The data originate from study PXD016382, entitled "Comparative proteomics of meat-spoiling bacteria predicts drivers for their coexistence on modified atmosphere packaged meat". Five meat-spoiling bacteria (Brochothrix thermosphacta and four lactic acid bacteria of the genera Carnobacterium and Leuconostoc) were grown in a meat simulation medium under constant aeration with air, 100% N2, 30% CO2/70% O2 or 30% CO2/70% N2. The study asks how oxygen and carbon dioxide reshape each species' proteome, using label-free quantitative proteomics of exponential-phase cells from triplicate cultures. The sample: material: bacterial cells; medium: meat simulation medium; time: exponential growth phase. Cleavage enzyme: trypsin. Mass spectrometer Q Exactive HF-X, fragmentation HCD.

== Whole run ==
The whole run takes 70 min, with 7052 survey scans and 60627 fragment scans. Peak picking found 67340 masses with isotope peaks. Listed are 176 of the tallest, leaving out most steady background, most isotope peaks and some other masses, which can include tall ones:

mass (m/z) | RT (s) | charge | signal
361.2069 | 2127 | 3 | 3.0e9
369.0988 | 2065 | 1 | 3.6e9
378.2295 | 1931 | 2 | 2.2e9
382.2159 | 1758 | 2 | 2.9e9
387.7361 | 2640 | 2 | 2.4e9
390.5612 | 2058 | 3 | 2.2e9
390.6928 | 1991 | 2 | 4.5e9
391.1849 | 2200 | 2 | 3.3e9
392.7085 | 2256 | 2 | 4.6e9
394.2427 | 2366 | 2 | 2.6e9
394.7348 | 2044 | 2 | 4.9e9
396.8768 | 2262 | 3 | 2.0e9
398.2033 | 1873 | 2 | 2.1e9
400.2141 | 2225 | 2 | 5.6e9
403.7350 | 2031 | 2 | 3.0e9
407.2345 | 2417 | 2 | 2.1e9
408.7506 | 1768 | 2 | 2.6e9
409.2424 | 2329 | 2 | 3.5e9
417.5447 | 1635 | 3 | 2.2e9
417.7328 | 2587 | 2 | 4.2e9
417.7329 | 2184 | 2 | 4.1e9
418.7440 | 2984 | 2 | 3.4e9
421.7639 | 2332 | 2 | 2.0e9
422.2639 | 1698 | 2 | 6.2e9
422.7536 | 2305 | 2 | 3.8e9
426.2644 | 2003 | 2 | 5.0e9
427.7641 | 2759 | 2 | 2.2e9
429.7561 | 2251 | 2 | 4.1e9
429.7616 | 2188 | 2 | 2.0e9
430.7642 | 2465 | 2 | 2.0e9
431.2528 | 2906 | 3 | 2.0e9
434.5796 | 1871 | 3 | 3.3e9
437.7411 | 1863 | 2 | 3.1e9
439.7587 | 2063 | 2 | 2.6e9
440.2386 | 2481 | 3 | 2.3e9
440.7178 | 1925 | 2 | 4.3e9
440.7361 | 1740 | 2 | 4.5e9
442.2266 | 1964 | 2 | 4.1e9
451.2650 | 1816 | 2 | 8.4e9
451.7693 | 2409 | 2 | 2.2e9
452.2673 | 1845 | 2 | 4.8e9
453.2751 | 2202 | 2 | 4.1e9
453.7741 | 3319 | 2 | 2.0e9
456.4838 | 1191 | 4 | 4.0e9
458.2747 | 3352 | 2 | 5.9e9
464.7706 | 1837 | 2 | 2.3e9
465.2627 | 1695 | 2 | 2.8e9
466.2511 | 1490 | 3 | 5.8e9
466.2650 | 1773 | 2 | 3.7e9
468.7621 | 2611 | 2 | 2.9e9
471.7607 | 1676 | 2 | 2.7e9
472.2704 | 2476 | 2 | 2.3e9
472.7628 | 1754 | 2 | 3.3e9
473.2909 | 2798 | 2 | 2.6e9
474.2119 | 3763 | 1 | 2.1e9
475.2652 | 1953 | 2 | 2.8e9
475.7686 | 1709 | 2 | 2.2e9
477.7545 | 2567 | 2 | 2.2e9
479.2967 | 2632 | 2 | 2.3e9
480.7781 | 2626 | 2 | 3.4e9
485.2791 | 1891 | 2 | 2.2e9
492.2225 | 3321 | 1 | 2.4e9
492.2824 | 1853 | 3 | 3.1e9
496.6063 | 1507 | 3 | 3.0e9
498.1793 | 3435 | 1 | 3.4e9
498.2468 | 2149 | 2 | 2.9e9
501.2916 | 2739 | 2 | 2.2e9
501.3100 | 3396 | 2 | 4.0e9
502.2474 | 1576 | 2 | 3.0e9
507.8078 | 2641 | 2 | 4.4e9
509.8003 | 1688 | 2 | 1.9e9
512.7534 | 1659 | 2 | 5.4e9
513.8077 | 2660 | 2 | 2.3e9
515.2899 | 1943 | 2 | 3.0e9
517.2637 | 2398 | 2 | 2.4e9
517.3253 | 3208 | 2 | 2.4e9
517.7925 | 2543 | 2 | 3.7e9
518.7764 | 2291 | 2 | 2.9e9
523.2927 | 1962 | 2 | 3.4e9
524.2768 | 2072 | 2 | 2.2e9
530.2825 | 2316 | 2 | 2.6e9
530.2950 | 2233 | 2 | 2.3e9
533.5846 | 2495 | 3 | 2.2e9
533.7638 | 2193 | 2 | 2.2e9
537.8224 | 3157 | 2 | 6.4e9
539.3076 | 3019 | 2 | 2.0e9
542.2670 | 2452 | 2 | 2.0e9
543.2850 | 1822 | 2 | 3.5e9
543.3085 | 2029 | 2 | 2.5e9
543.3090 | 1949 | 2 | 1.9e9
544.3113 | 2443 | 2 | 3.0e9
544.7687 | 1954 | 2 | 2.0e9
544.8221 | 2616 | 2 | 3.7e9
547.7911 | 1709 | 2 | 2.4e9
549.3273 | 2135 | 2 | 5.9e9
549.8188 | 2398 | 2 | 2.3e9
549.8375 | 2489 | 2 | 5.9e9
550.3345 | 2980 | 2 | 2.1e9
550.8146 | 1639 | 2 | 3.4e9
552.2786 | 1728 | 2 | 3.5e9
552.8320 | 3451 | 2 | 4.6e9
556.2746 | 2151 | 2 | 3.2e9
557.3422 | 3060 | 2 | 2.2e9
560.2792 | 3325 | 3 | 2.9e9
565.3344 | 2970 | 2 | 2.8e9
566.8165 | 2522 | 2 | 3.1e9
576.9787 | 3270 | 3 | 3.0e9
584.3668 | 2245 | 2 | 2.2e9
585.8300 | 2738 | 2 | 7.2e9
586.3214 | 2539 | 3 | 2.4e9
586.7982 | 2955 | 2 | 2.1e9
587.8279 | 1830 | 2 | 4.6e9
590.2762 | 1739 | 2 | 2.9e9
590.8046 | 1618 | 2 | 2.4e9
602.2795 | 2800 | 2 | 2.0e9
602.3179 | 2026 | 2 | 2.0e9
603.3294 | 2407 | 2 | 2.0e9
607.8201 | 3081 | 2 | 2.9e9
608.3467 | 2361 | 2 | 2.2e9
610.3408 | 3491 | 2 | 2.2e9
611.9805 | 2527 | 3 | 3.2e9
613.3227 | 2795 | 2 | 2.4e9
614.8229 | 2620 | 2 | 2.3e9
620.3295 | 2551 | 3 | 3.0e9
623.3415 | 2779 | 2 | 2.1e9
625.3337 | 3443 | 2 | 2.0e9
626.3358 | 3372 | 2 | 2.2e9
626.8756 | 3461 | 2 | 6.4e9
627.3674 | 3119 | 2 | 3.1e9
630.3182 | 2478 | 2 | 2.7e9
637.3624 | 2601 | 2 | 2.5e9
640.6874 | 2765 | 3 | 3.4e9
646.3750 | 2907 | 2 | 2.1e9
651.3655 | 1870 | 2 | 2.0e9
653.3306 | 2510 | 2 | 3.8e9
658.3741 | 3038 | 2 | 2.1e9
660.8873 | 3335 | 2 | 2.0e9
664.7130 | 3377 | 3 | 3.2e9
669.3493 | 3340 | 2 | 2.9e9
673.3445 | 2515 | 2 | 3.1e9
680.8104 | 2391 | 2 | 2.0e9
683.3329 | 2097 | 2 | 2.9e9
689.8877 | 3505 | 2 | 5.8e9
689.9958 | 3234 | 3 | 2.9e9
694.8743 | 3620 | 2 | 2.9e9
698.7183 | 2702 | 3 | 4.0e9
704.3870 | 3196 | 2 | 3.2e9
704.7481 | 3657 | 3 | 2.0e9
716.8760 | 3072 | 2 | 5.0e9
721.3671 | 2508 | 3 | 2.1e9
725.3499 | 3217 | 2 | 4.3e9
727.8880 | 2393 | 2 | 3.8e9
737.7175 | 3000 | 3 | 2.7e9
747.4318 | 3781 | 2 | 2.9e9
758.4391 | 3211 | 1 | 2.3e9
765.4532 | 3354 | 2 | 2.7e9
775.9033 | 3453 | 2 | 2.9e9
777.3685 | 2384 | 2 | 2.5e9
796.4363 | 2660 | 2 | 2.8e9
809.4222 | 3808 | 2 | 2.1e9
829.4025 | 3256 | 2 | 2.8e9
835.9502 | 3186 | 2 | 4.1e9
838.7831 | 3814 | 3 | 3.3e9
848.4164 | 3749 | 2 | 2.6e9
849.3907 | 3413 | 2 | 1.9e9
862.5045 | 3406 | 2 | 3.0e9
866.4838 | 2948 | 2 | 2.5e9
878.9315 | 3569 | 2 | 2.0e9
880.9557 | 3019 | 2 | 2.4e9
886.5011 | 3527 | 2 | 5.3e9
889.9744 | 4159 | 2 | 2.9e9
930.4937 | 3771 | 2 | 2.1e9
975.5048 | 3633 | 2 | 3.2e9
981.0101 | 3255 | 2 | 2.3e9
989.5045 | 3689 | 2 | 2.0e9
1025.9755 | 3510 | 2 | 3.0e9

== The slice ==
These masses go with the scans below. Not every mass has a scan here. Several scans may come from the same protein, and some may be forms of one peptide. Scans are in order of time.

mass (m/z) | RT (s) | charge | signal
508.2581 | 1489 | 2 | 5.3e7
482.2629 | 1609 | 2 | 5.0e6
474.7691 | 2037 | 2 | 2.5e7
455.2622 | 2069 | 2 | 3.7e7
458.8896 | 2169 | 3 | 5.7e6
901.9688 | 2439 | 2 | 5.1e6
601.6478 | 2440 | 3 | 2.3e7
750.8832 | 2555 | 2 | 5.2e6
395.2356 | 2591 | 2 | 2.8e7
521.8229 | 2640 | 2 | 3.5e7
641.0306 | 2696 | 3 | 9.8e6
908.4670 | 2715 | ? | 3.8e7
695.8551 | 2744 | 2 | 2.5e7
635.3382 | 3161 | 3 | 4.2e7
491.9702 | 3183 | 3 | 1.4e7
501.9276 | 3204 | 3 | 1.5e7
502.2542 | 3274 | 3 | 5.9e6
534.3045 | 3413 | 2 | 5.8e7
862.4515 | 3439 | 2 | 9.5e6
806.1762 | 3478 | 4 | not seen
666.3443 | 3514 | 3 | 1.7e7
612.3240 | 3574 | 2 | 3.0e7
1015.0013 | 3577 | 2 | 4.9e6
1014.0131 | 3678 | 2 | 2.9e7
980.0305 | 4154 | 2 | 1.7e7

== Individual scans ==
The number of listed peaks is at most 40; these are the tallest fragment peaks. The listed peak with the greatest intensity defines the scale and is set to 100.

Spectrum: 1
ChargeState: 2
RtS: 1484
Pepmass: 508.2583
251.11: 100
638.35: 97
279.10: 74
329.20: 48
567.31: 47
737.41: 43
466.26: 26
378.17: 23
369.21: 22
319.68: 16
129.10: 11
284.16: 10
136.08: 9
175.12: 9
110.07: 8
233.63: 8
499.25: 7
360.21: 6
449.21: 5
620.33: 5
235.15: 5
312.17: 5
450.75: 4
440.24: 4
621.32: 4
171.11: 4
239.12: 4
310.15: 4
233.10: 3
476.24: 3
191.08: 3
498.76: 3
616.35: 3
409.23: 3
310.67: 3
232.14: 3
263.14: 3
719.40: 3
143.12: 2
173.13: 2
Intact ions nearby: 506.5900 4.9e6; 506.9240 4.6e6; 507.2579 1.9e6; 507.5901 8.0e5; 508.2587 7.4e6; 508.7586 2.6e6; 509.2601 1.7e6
Peptide matches:
1. DYVATHPGR, 99%
Explained peaks:
- 110.07: imm. H
- 136.08: imm. Y
- 143.12: int. VA-CO
- 171.11: int. VA
- 175.12: y1
- 232.14: y2
- 233.63: y4++
- 235.15: int. YV-CO
- 239.12: int. TH
- 251.11: a2
- 263.14: int. YV
- 279.10: b2
- 284.16: y5++
- 310.15: int. ATH
- 310.67: y6-H2O++
- 312.17: y3-NH3
- 319.68: y6++
- 329.20: y3
- 360.21: y7-H2O++
- 369.21: y7++
- 378.17: b3
- 409.23: int. VATH
- 449.21: b4
- 450.75: y8++
- 466.26: y4
- 499.25: p-H2O++
- 567.31: y5
- 620.33: y6-H2O
- 621.32: y6-NH3
- 638.35: y6
- 719.40: y7-H2O
- 737.41: y7

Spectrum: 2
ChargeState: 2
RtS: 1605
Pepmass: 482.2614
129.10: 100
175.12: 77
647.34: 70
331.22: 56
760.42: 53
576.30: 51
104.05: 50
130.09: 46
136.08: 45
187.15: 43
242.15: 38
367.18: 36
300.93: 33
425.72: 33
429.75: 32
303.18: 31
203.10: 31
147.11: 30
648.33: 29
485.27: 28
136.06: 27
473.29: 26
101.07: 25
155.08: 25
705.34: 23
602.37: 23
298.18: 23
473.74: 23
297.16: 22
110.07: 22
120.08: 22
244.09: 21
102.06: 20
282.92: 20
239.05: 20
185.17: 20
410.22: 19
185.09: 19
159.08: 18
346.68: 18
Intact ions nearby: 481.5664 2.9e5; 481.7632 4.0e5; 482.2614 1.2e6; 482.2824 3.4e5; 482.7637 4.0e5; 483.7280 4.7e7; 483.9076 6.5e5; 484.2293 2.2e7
Peptide matches:
1. TTLATYHR isolated at M+1, 60%
Explained peaks:
- 110.07: imm. H
- 136.08: imm. Y
- 185.09: b2-H2O
- 203.10: b2
- 298.18: b3-H2O
- 576.30: y4
- 647.34: y5
- 760.42: y6

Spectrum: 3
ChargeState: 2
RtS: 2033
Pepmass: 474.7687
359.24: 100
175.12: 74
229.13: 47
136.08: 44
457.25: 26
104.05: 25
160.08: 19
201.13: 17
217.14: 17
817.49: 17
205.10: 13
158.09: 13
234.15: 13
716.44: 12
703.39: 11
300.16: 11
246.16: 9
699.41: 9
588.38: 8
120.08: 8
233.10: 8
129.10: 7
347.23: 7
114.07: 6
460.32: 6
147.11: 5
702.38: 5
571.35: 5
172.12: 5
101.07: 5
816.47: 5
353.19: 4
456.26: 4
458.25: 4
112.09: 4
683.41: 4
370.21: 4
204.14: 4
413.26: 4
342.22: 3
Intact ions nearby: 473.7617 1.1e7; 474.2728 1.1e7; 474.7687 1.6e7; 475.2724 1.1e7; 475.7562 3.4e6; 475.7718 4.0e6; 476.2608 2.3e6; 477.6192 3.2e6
Peptide matches:
1. MTQQLLSK, 99%
Explained peaks:
- 101.07: imm. Q
- 104.05: imm. M
- 129.10: y1-H2O
- 147.11: y1
- 205.10: a2
- 233.10: b2
- 234.15: y2
- 347.23: y3
- 370.21: int. QQL
- 460.32: y4
- 571.35: y5-NH3
- 588.38: y5
- 699.41: y6-NH3
- 716.44: y6
- 817.49: y7

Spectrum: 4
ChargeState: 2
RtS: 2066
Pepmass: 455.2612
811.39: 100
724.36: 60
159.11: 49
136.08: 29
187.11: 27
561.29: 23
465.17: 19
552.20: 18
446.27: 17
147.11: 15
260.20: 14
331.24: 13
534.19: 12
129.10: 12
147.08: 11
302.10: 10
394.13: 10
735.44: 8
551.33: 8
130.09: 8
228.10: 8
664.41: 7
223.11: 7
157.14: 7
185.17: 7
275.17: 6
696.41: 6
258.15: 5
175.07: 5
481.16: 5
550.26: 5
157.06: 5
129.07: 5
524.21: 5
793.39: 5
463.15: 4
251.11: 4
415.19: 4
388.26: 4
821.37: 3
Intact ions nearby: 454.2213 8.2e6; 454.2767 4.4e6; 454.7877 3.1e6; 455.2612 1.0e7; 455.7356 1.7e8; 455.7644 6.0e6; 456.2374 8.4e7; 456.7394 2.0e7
Peptide matches:
1. SSALYIQK, 99%
Explained peaks:
- 129.10: y1-H2O
- 130.09: y1-NH3
- 136.08: imm. Y
- 147.08: a2
- 147.11: y1
- 157.06: b2-H2O
- 175.07: b2
- 228.10: b3-H2O
- 258.15: y2-NH3
- 275.17: y2
- 388.26: y3
- 551.33: y4
- 664.41: y5
- 735.44: y6

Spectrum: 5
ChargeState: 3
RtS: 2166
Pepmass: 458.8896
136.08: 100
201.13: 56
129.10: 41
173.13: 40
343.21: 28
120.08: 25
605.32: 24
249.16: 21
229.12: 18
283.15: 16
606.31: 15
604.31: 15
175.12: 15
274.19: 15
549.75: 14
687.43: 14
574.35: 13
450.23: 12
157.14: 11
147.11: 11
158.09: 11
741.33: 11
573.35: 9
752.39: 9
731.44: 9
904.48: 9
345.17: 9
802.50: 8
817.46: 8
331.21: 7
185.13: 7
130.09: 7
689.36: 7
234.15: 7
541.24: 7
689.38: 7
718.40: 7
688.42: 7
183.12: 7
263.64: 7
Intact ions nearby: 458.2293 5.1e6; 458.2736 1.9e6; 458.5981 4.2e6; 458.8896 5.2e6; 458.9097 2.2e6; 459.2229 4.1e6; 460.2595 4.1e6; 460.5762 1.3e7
Peptide matches:
1. YLNDKFDNMSK, 90%
Explained peaks:
- 120.08: imm. F
- 130.09: y1-NH3
- 136.08: imm. Y
- 147.11: y1
- 234.15: y2
- 249.16: a2
- 541.24: y9-NH3++
- 549.75: y9++
- 741.33: y6

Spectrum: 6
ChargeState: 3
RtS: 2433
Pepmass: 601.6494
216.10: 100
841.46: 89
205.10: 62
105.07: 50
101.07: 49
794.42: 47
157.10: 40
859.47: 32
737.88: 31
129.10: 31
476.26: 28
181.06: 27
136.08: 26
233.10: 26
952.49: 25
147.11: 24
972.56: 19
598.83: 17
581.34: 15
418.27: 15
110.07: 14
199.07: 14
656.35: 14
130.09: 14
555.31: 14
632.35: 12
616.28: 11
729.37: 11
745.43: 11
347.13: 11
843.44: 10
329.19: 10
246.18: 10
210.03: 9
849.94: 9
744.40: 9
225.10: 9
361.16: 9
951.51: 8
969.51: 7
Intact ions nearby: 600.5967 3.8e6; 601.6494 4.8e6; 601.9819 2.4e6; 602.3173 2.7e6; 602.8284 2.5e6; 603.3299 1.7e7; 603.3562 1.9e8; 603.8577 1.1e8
Peptide matches:
1. SQLYDSHININSNAVK, 99%
Explained peaks:
- 101.07: imm. Q
- 110.07: imm. H
- 129.10: y1-H2O
- 130.09: y1-NH3
- 136.08: imm. Y
- 147.11: y1
- 199.07: b2-NH3
- 216.10: b2
- 225.10: int. SH
- 246.18: y2
- 329.19: b3
- 555.31: y10++
- 598.83: y11++
- 632.35: y6
- 656.35: y12++
- 729.37: y13-NH3++
- 737.88: y13++
- 745.43: y7
- 794.42: y14++
- 841.46: y8-H2O
- 849.94: y15-NH3++
- 859.47: y8
- 972.56: y9

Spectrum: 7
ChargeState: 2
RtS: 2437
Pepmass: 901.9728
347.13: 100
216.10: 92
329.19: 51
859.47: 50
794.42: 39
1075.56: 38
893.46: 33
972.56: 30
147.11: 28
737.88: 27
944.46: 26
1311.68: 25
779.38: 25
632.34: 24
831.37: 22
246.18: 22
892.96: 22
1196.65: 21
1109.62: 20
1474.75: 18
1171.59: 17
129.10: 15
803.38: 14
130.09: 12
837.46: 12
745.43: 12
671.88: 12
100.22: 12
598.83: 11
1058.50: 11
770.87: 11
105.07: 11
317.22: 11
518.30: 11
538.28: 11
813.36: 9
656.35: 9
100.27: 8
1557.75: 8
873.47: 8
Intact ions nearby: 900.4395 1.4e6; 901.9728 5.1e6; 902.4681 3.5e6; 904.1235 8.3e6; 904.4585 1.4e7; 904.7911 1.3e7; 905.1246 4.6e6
Same neutral mass as scan 6, at another charge and at about the same time. The peaks in common include that scan's y6, y7, y8, y9, y11++, y12++, y13++ and y14++.
Peptide matches:
1. SQLYDSHININSNAVK, 90%
Explained peaks:
- 129.10: y1-H2O
- 130.09: y1-NH3
- 147.11: y1
- 216.10: b2
- 246.18: y2
- 317.22: y3
- 329.19: b3
- 518.30: y5
- 598.83: y11++
- 632.34: y6
- 656.35: y12++
- 737.88: y13++
- 745.43: y7
- 770.87: b14-NH3++
- 779.38: b14++
- 794.42: y14++
- 803.38: a7
- 813.36: b7-H2O
- 831.37: b7
- 859.47: y8
- 892.96: p-H2O++
- 893.46: p-NH3++
- 944.46: b8
- 972.56: y9
- 1058.50: b9
- 1109.62: y10
- 1171.59: b10
- 1196.65: y11
- 1311.68: y12
- 1474.75: y13
- 1557.75: b14

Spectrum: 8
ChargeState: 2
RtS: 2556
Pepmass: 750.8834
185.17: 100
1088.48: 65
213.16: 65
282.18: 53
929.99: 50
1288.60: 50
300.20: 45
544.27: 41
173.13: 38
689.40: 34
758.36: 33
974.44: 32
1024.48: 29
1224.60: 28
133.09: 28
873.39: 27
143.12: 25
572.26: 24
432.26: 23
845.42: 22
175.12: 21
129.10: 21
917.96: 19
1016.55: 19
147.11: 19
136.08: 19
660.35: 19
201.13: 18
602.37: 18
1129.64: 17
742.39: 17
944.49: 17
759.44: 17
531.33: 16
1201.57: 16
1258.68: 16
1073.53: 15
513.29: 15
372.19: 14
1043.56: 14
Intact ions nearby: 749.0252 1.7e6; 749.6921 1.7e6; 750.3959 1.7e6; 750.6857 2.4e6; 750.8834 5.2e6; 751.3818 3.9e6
Peptide matches:
1. IVSINTDSVYM[+15.9949]SR, 99%
Explained peaks:
- 136.08: imm. Y
- 173.13: int. SI-CO
- 175.12: y1
- 185.17: a2
- 201.13: int. SI
- 213.16: b2
- 282.18: b3-H2O
- 300.20: b3
- 572.26: y4
- 758.36: y6
- 873.39: y7
- 974.44: y8
- 1024.48: y9-CH4SO
- 1088.48: y9
- 1201.57: y10
- 1224.60: y11-CH4SO
- 1288.60: y11

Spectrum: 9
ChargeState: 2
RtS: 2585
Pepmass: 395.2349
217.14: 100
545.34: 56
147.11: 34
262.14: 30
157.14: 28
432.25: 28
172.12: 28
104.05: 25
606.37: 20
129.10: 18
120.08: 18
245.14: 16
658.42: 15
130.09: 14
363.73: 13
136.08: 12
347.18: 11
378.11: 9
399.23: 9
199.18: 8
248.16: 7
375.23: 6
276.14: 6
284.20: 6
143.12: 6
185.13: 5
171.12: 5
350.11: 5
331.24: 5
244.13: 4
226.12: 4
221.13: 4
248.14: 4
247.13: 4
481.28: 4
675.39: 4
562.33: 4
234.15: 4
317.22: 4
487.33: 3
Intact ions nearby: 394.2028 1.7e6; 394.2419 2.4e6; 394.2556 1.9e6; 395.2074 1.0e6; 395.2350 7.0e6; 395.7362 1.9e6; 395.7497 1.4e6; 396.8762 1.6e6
Peptide matches:
1. MIIGIDK, 99%
Explained peaks:
- 104.05: imm. M
- 129.10: y1-H2O
- 130.09: y1-NH3
- 143.12: int. IG-CO
- 147.11: y1
- 171.12: int. IG
- 217.14: a2
- 244.13: y2-H2O
- 245.14: b2
- 262.14: y2
- 284.20: int. IIG
- 375.23: y3
- 399.23: int. IGID
- 432.25: y4
- 545.34: y5
- 658.42: y6

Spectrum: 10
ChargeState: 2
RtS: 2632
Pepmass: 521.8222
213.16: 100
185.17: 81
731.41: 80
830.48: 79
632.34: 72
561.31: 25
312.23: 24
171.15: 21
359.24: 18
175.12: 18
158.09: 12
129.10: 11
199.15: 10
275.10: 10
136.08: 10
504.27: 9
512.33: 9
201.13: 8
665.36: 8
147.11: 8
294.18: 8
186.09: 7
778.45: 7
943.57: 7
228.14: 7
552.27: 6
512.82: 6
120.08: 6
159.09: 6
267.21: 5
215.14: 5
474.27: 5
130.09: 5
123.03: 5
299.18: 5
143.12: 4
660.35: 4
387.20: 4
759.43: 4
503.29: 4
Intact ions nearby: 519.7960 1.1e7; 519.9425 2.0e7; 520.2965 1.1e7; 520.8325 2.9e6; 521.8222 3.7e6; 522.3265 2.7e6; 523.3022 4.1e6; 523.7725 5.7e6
Peptide matches:
1. VLVVASDIAR, 99%
Explained peaks:
- 158.09: y1-NH3
- 171.15: int. VV-CO
- 175.12: y1
- 185.17: a2
- 199.15: int. VV
- 213.16: b2
- 312.23: b3
- 359.24: y3
- 387.20: int. ASDI
- 474.27: y4
- 561.31: y5
- 632.34: y6
- 731.41: y7
- 830.48: y8
- 943.57: y9

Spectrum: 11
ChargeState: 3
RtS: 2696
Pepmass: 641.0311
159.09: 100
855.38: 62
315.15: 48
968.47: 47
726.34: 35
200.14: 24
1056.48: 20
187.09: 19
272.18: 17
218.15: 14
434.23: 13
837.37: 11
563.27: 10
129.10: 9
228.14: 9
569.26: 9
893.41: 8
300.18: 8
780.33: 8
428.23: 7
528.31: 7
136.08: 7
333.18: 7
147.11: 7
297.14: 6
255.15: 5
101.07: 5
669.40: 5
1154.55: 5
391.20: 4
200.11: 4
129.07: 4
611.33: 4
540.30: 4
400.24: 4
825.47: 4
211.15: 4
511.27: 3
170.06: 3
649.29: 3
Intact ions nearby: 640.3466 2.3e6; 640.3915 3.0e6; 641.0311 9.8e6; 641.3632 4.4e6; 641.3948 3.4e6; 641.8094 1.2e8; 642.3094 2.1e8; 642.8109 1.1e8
Peptide matches:
1. KALDQIINEATLAHQQK, 90%
Explained peaks:
- 101.07: imm. Q
- 129.10: y1-H2O
- 147.11: y1
- 200.14: b2
- 540.30: y4
- 611.33: y5
- 669.40: b6
- 825.47: y7

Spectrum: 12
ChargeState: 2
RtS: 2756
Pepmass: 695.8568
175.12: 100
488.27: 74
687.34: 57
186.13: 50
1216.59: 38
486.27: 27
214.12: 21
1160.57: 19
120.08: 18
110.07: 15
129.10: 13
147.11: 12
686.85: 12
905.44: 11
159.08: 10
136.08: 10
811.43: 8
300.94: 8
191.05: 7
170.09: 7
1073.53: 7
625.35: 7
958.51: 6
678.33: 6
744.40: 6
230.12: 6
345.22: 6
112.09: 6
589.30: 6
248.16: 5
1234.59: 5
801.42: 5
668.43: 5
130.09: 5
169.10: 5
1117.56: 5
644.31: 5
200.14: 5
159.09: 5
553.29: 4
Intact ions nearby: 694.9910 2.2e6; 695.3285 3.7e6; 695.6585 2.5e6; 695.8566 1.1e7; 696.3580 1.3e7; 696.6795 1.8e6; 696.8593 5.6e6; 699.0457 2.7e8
Peptide matches:
1. NVSDFWRPVDR, 75%
Explained peaks:
- 112.09: imm. R-NH3
- 120.08: imm. F
- 159.09: imm. W
- 175.12: y1
- 186.13: a2
- 214.12: b2
- 486.27: y4
- 488.27: y7++
- 589.30: y9++
- 625.35: y5-NH3
- 686.85: p-H2O++
- 687.34: p-NH3++
- 811.43: y6-NH3
- 905.44: b7
- 958.51: y7-NH3
- 1073.53: y8-NH3
- 1160.57: y9-NH3
- 1216.59: b10

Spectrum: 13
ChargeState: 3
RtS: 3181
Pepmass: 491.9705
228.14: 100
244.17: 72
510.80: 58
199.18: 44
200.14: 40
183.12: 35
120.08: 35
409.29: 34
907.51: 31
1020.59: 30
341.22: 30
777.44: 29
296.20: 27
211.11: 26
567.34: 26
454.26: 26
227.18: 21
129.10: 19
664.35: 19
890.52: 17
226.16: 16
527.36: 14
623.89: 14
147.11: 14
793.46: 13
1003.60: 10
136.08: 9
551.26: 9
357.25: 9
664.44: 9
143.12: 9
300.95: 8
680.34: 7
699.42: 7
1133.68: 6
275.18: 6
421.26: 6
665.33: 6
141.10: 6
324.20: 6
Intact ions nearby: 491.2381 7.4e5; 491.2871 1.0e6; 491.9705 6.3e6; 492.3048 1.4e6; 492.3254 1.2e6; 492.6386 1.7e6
Peptide matches:
1. LNLIINEHGLLPK, 99%
Explained peaks:
- 129.10: y1-H2O
- 147.11: y1
- 199.18: int. LI-CO
- 200.14: a2
- 211.11: b2-NH3
- 226.16: y2-H2O
- 227.18: int. LI
- 228.14: b2
- 244.17: y2
- 324.20: b3-NH3
- 341.22: b3
- 357.25: y3
- 421.26: int. HGLL
- 454.26: y8++
- 510.80: y9++
- 527.36: y5
- 567.34: y10++
- 623.89: y11++
- 793.46: y7
- 907.51: y8
- 1020.59: y9
- 1133.68: y10

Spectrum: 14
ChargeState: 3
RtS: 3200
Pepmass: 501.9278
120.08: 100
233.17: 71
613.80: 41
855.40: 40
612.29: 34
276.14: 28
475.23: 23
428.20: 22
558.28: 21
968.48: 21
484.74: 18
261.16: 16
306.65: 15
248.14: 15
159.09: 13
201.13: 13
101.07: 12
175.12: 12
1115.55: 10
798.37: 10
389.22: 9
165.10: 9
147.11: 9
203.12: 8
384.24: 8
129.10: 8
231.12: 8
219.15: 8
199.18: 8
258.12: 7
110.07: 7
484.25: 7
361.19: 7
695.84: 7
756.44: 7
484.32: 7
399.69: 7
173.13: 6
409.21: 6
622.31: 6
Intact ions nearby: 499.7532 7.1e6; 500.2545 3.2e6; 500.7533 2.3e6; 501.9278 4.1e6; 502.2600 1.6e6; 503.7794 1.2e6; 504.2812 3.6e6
Peptide matches:
1. LFQFLGWHNGER, 99%
Explained peaks:
- 101.07: imm. Q
- 110.07: imm. H
- 120.08: imm. F
- 159.09: imm. W
- 175.12: y1
- 233.17: a2
- 248.14: int. FQ-CO
- 261.16: b2
- 276.14: int. FQ
- 306.65: y5++
- 361.19: y3
- 389.22: b3
- 399.69: y6++
- 428.20: y7++
- 475.23: y4
- 484.74: y8++
- 558.28: y9++
- 612.29: y5
- 613.80: y10-NH3++
- 622.31: y10++
- 695.84: y11++
- 798.37: y6
- 855.40: y7
- 968.48: y8
- 1115.55: y9

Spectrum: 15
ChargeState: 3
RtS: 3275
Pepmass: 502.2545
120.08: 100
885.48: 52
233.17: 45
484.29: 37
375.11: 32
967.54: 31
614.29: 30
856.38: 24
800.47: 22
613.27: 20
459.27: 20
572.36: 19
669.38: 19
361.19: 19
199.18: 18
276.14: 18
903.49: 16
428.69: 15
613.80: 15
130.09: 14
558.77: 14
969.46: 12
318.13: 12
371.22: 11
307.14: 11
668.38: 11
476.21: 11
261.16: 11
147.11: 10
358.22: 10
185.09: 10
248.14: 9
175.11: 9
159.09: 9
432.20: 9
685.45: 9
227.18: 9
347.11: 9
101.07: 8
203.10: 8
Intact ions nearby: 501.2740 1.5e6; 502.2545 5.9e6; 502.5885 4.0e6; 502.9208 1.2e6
Relative to scan 14, this peptide measures about 0.98 Da heavier. The peaks in common include scan 14's b2 and y3. Moved by the same mass, divided by the ion's charge: scan 14's y4 to 476.21, y5 to 613.27, y5++ to 307.14, y7 to 856.38, y7++ to 428.69.
Peptide matches:
1. LFQFLGWHN[+0.9840]GER, 99%
Explained peaks:
- 101.07: imm. Q
- 120.08: imm. F
- 159.09: imm. W
- 233.17: a2
- 248.14: int. FQ-CO
- 261.16: b2
- 276.14: int. FQ
- 307.14: y5++
- 361.19: y3
- 371.22: b3-H2O
- 428.69: y7++
- 476.21: y4
- 558.77: y9++
- 613.27: y5
- 613.80: y10-H2O++
- 614.29: y10-NH3++
- 856.38: y7
- 969.46: y8

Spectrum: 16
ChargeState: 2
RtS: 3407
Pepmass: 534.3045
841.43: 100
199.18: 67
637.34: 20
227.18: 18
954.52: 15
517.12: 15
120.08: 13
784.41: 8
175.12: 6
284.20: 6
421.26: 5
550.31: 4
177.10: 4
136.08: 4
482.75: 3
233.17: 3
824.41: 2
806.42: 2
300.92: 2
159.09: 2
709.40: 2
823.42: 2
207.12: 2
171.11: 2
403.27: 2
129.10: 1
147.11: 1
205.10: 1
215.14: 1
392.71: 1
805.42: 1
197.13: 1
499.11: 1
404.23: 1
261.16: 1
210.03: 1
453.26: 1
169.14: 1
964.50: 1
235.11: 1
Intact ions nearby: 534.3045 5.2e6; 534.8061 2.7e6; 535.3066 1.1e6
Peptide matches:
1. LLGFSEFVR, 99%
Explained peaks:
- 120.08: imm. F
- 171.11: int. LG
- 175.12: y1
- 177.10: int. GF-CO
- 199.18: a2
- 205.10: int. GF
- 207.12: int. FS-CO
- 227.18: b2
- 235.11: int. FS
- 284.20: b3
- 392.71: y6++
- 404.23: y3-NH3
- 421.26: y3
- 550.31: y4
- 637.34: y5
- 784.41: y6
- 823.42: y7-H2O
- 824.41: y7-NH3
- 841.43: y7
- 954.52: y8

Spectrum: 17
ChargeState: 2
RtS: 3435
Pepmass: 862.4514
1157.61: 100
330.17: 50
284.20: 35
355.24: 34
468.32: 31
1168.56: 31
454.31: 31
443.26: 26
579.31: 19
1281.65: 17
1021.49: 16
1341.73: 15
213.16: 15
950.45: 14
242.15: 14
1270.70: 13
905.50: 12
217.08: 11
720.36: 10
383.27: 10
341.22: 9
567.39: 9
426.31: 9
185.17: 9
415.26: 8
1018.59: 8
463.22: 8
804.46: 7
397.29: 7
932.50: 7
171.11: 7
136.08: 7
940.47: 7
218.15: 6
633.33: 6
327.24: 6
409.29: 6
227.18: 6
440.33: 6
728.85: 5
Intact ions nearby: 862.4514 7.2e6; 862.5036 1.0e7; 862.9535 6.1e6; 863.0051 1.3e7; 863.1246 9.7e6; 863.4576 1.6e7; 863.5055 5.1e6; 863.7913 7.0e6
Peptide matches:
1. TDLIIFATESGIDNSK, 99%
Explained peaks:
- 217.08: b2
- 330.17: b3
- 415.26: a4
- 443.26: b4
- 463.22: y4
- 633.33: y6
- 720.36: y7
- 950.45: y9
- 1021.49: y10
- 1168.56: y11
- 1281.65: y12
Further peaks fit a co-eluting peptide: LVAVALPQGDMALNIAK/2 at m/z 862.50, with b2 213.16, y2 218.15, b3 284.20, b4 383.27, b5 454.31, b6 567.39, y9 932.50, y11 1157.61, y12 1270.70, y13 1341.73

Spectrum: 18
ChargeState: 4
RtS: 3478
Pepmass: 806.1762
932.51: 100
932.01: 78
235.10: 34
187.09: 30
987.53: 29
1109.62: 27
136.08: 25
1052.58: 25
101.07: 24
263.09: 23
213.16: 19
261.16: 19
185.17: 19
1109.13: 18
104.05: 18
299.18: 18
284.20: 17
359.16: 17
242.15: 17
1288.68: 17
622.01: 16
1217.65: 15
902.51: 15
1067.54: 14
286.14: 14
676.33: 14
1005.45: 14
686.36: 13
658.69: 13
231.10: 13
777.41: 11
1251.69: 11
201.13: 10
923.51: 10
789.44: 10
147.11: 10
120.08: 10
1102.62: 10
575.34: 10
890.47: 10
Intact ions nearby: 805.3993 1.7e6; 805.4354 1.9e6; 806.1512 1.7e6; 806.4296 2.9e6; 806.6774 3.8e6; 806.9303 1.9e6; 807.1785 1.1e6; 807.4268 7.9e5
Peptide matches:
1. MMTEQVDGIILQPLVHQPEHYQFLINK, 90%
Explained peaks:
- 101.07: imm. Q
- 104.05: imm. M
- 120.08: imm. F
- 136.08: imm. Y
- 147.11: y1
- 185.17: int. LV-CO
- 213.16: int. LV
- 231.10: int. TE
- 235.10: a2
- 242.15: int. LQ
- 261.16: y2
- 263.09: b2
- 284.20: int. GII
- 286.14: int. DGI
- 359.16: int. TEQ
- 575.34: int. PLVHQ
- 777.41: y12++
- 923.51: y15-NH3++
- 932.01: y15++
- 932.51: y15++ M+1
- 987.53: y16-NH3++
- 1005.45: b9
- 1052.58: y17++
- 1109.13: y18++
- 1109.62: y18++ M+1
- 1251.69: y21++
- 1288.68: y10

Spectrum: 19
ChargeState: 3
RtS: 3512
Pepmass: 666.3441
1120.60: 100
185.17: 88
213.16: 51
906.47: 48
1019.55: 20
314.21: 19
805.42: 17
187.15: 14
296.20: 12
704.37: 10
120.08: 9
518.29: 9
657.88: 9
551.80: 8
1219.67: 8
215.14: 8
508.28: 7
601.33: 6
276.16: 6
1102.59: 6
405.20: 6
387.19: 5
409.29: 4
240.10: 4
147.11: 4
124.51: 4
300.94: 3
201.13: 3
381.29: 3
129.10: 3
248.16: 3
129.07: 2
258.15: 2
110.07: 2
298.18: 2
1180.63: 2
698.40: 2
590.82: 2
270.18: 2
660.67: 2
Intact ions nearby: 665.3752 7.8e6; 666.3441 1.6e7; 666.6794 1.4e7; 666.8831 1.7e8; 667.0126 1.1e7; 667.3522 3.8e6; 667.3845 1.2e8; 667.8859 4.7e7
Peptide matches:
1. QQLNDFAGFAFHLPYTK, 90%
Explained peaks:
- 110.07: imm. H
- 120.08: imm. F
- 129.10: y1-H2O
- 147.11: y1
- 240.10: b2-NH3
- 248.16: y2
- 508.28: y4
- 590.82: y10++
- 660.67: p-NH3+++
- 1180.63: y10
Further peaks fit a co-eluting peptide: IVTLTTWLEEK/2 at m/z 666.88, with b2 213.16, y2 276.16, b3 314.21, y3 405.20, y4 518.29, y5 704.37, y6 805.42, y7 906.47, y8 1019.55, y9 1120.60, y10 1219.67

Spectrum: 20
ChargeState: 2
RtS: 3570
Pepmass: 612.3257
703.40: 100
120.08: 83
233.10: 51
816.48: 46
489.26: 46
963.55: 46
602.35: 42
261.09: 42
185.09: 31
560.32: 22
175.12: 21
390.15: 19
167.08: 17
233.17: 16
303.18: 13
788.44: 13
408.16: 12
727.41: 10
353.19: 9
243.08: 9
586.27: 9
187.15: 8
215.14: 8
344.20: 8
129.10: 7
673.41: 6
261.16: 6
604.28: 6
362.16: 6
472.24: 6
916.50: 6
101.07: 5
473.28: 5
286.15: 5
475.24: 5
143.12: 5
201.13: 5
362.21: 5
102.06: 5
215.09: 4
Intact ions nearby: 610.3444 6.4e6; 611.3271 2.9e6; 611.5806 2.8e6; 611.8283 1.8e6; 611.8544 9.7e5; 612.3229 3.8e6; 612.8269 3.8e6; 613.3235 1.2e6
Peptide matches:
1. EMFLTLWQR, 99%
Explained peaks:
- 101.07: imm. Q
- 102.06: a1
- 120.08: imm. F
- 175.12: y1
- 187.15: int. LT-CO
- 215.14: int. LT
- 233.10: a2
- 233.17: int. FL-CO
- 243.08: b2-H2O
- 261.09: b2
- 261.16: int. FL
- 286.15: y2-NH3
- 303.18: y2
- 344.20: int. FLT-H2O
- 362.21: int. FLT
- 390.15: b3-H2O
- 408.16: b3
- 472.24: y3-NH3
- 473.28: y7-H2O++
- 489.26: y3
- 602.35: y4
- 703.40: y5
- 816.48: y6
- 963.55: y7

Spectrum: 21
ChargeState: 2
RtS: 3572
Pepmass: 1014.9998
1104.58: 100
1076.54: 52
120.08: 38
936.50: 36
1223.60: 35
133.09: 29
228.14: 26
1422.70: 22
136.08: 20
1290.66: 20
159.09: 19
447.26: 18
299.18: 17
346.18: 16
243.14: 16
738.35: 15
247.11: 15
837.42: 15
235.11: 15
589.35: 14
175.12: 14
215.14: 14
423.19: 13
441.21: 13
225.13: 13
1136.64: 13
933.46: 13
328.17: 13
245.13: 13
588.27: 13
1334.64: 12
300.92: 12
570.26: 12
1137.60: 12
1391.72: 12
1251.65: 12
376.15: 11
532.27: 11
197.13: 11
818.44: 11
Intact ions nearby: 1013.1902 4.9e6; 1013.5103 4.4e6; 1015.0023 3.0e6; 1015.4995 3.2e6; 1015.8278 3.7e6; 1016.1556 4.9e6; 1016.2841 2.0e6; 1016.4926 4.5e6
Peptide matches:
1. YTEPFTWPAVVSDNFQK, 90%
Explained peaks:
- 120.08: imm. F
- 136.08: imm. Y
- 159.09: imm. W
- 247.11: b2-H2O
- 328.17: int. PFT-H2O
- 346.18: int. PFT
- 376.15: b3-H2O
- 738.35: y6
- 837.42: y7
- 933.46: y16++
- 936.50: y8
- 1104.58: y10
- 1290.66: y11
- 1391.72: y12
Further peaks fit a co-eluting peptide: ELESFAQFGSDLDAATQAK/2 at m/z 1014.49, with b2 243.14, y4 447.26, y11 1076.54, y12 1223.60, y14 1422.70

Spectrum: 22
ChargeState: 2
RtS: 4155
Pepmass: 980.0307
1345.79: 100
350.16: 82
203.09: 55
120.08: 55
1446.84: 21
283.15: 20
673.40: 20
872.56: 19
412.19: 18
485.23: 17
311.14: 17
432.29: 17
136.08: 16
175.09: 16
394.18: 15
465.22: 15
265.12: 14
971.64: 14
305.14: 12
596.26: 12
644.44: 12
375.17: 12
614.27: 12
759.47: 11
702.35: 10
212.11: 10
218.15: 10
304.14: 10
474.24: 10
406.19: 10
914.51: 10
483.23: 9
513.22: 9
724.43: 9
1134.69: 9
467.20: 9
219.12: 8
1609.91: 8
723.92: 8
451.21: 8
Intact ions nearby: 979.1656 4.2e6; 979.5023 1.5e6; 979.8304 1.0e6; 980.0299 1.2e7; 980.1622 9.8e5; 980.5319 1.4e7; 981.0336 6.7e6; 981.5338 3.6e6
Peptide matches:
1. MAFYTPNYVLDLVTLAK, 99%
Explained peaks:
- 120.08: imm. F
- 136.08: imm. Y
- 175.09: a2
- 203.09: b2
- 212.11: int. PN
- 218.15: y2
- 219.12: int. AF
- 265.12: int. YT
- 283.15: int. FY-CO
- 311.14: int. FY
- 350.16: b3
- 375.17: int. PNY
- 394.18: int. FYT-H2O
- 412.19: int. FYT
- 432.29: y4
- 474.24: int. PNYV
- 483.23: int. AFYT
- 485.23: a4
- 513.22: b4
- 596.26: b5-H2O
- 614.27: b5
- 644.44: y6
- 673.40: y12++
- 702.35: int. PNYVLD
- 723.92: y13++
- 724.43: y13++ M+1
- 759.47: y7
- 872.56: y8
- 914.51: y16++
- 1134.69: y10
- 1345.79: y12
- 1446.84: y13
- 1609.91: y14

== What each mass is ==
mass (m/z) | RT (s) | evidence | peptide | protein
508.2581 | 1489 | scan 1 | DYVATHPGR | Hydroxymethylglutaryl-CoA synthase (A0AB35G0E6)
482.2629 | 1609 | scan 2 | TTLATYHR isolated at M+1 (uncertain) | LacI family DNA-binding transcriptional regulator (A0AB35G0D9), if the peptide is right
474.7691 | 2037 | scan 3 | MTQQLLSK | Hydroxymethylglutaryl-CoA synthase (A0AB35G0E6)
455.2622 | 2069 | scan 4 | SSALYIQK | Hydroxymethylglutaryl-CoA synthase (A0AB35G0E6)
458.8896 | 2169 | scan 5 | YLNDKFDNMSK | LacI family DNA-binding transcriptional regulator (A0AB35G0D9)
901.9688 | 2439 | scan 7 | SQLYDSHININSNAVK | Hydroxymethylglutaryl-CoA synthase (A0AB35G0E6)
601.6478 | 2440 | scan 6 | SQLYDSHININSNAVK | Hydroxymethylglutaryl-CoA synthase (A0AB35G0E6)
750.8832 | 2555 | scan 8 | IVSINTDSVYM[+15.9949]SR | Hydroxymethylglutaryl-CoA synthase (A0AB35G0E6)
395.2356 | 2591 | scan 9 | MIIGIDK | Hydroxymethylglutaryl-CoA synthase (A0AB35G0E6)
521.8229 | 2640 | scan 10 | VLVVASDIAR | Hydroxymethylglutaryl-CoA synthase (A0AB35G0E6)
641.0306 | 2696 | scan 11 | KALDQIINEATLAHQQK | Hydroxymethylglutaryl-CoA synthase (A0AB35G0E6)
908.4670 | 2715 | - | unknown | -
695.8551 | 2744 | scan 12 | NVSDFWRPVDR (uncertain) | Hydroxymethylglutaryl-CoA synthase (A0AB35G0E6), if the peptide is right
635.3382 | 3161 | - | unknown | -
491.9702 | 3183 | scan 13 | LNLIINEHGLLPK | LacI family DNA-binding transcriptional regulator (A0AB35G0D9)
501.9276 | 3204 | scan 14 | LFQFLGWHNGER | Hydroxymethylglutaryl-CoA synthase (A0AB35G0E6)
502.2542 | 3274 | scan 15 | LFQFLGWHN[+0.9840]GER | Hydroxymethylglutaryl-CoA synthase (A0AB35G0E6)
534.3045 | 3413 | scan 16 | LLGFSEFVR | Hydroxymethylglutaryl-CoA synthase (A0AB35G0E6)
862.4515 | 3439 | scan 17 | TDLIIFATESGIDNSK | Hydroxymethylglutaryl-CoA synthase (A0AB35G0E6)
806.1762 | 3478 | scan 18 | MMTEQVDGIILQPLVHQPEHYQFLINK | LacI family DNA-binding transcriptional regulator (A0AB35G0D9)
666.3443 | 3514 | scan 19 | QQLNDFAGFAFHLPYTK | Hydroxymethylglutaryl-CoA synthase (A0AB35G0E6)
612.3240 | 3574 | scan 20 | EMFLTLWQR | Hydroxymethylglutaryl-CoA synthase (A0AB35G0E6)
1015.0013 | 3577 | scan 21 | YTEPFTWPAVVSDNFQK | LacI family DNA-binding transcriptional regulator (A0AB35G0D9)
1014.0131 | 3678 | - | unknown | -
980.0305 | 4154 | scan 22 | MAFYTPNYVLDLVTLAK | Hydroxymethylglutaryl-CoA synthase (A0AB35G0E6)

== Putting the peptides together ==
- Scans 1, 3, 4, 6, 7, 8, 9, 10, 11, 14, 15, 16, 17, 19, 20 and 22: 14 peptides of Hydroxymethylglutaryl-CoA synthase (KII88_06345, A0AB35G0E6). These scans cover residues 1-24, 71-103, 123-131, 133-142, 168-180, 207-215, 222-238, 242-258, 331-338, 353-368 and 372-383 of its 386 residues. Scan 12 may belong here too.
- Scans 5, 13, 18 and 21: 4 peptides of LacI family DNA-binding transcriptional regulator (KII88_07165, A0AB35G0D9). These scans cover residues 24-34, 115-141, 151-167 and 302-314 of its 328 residues. Scan 2 may belong here too.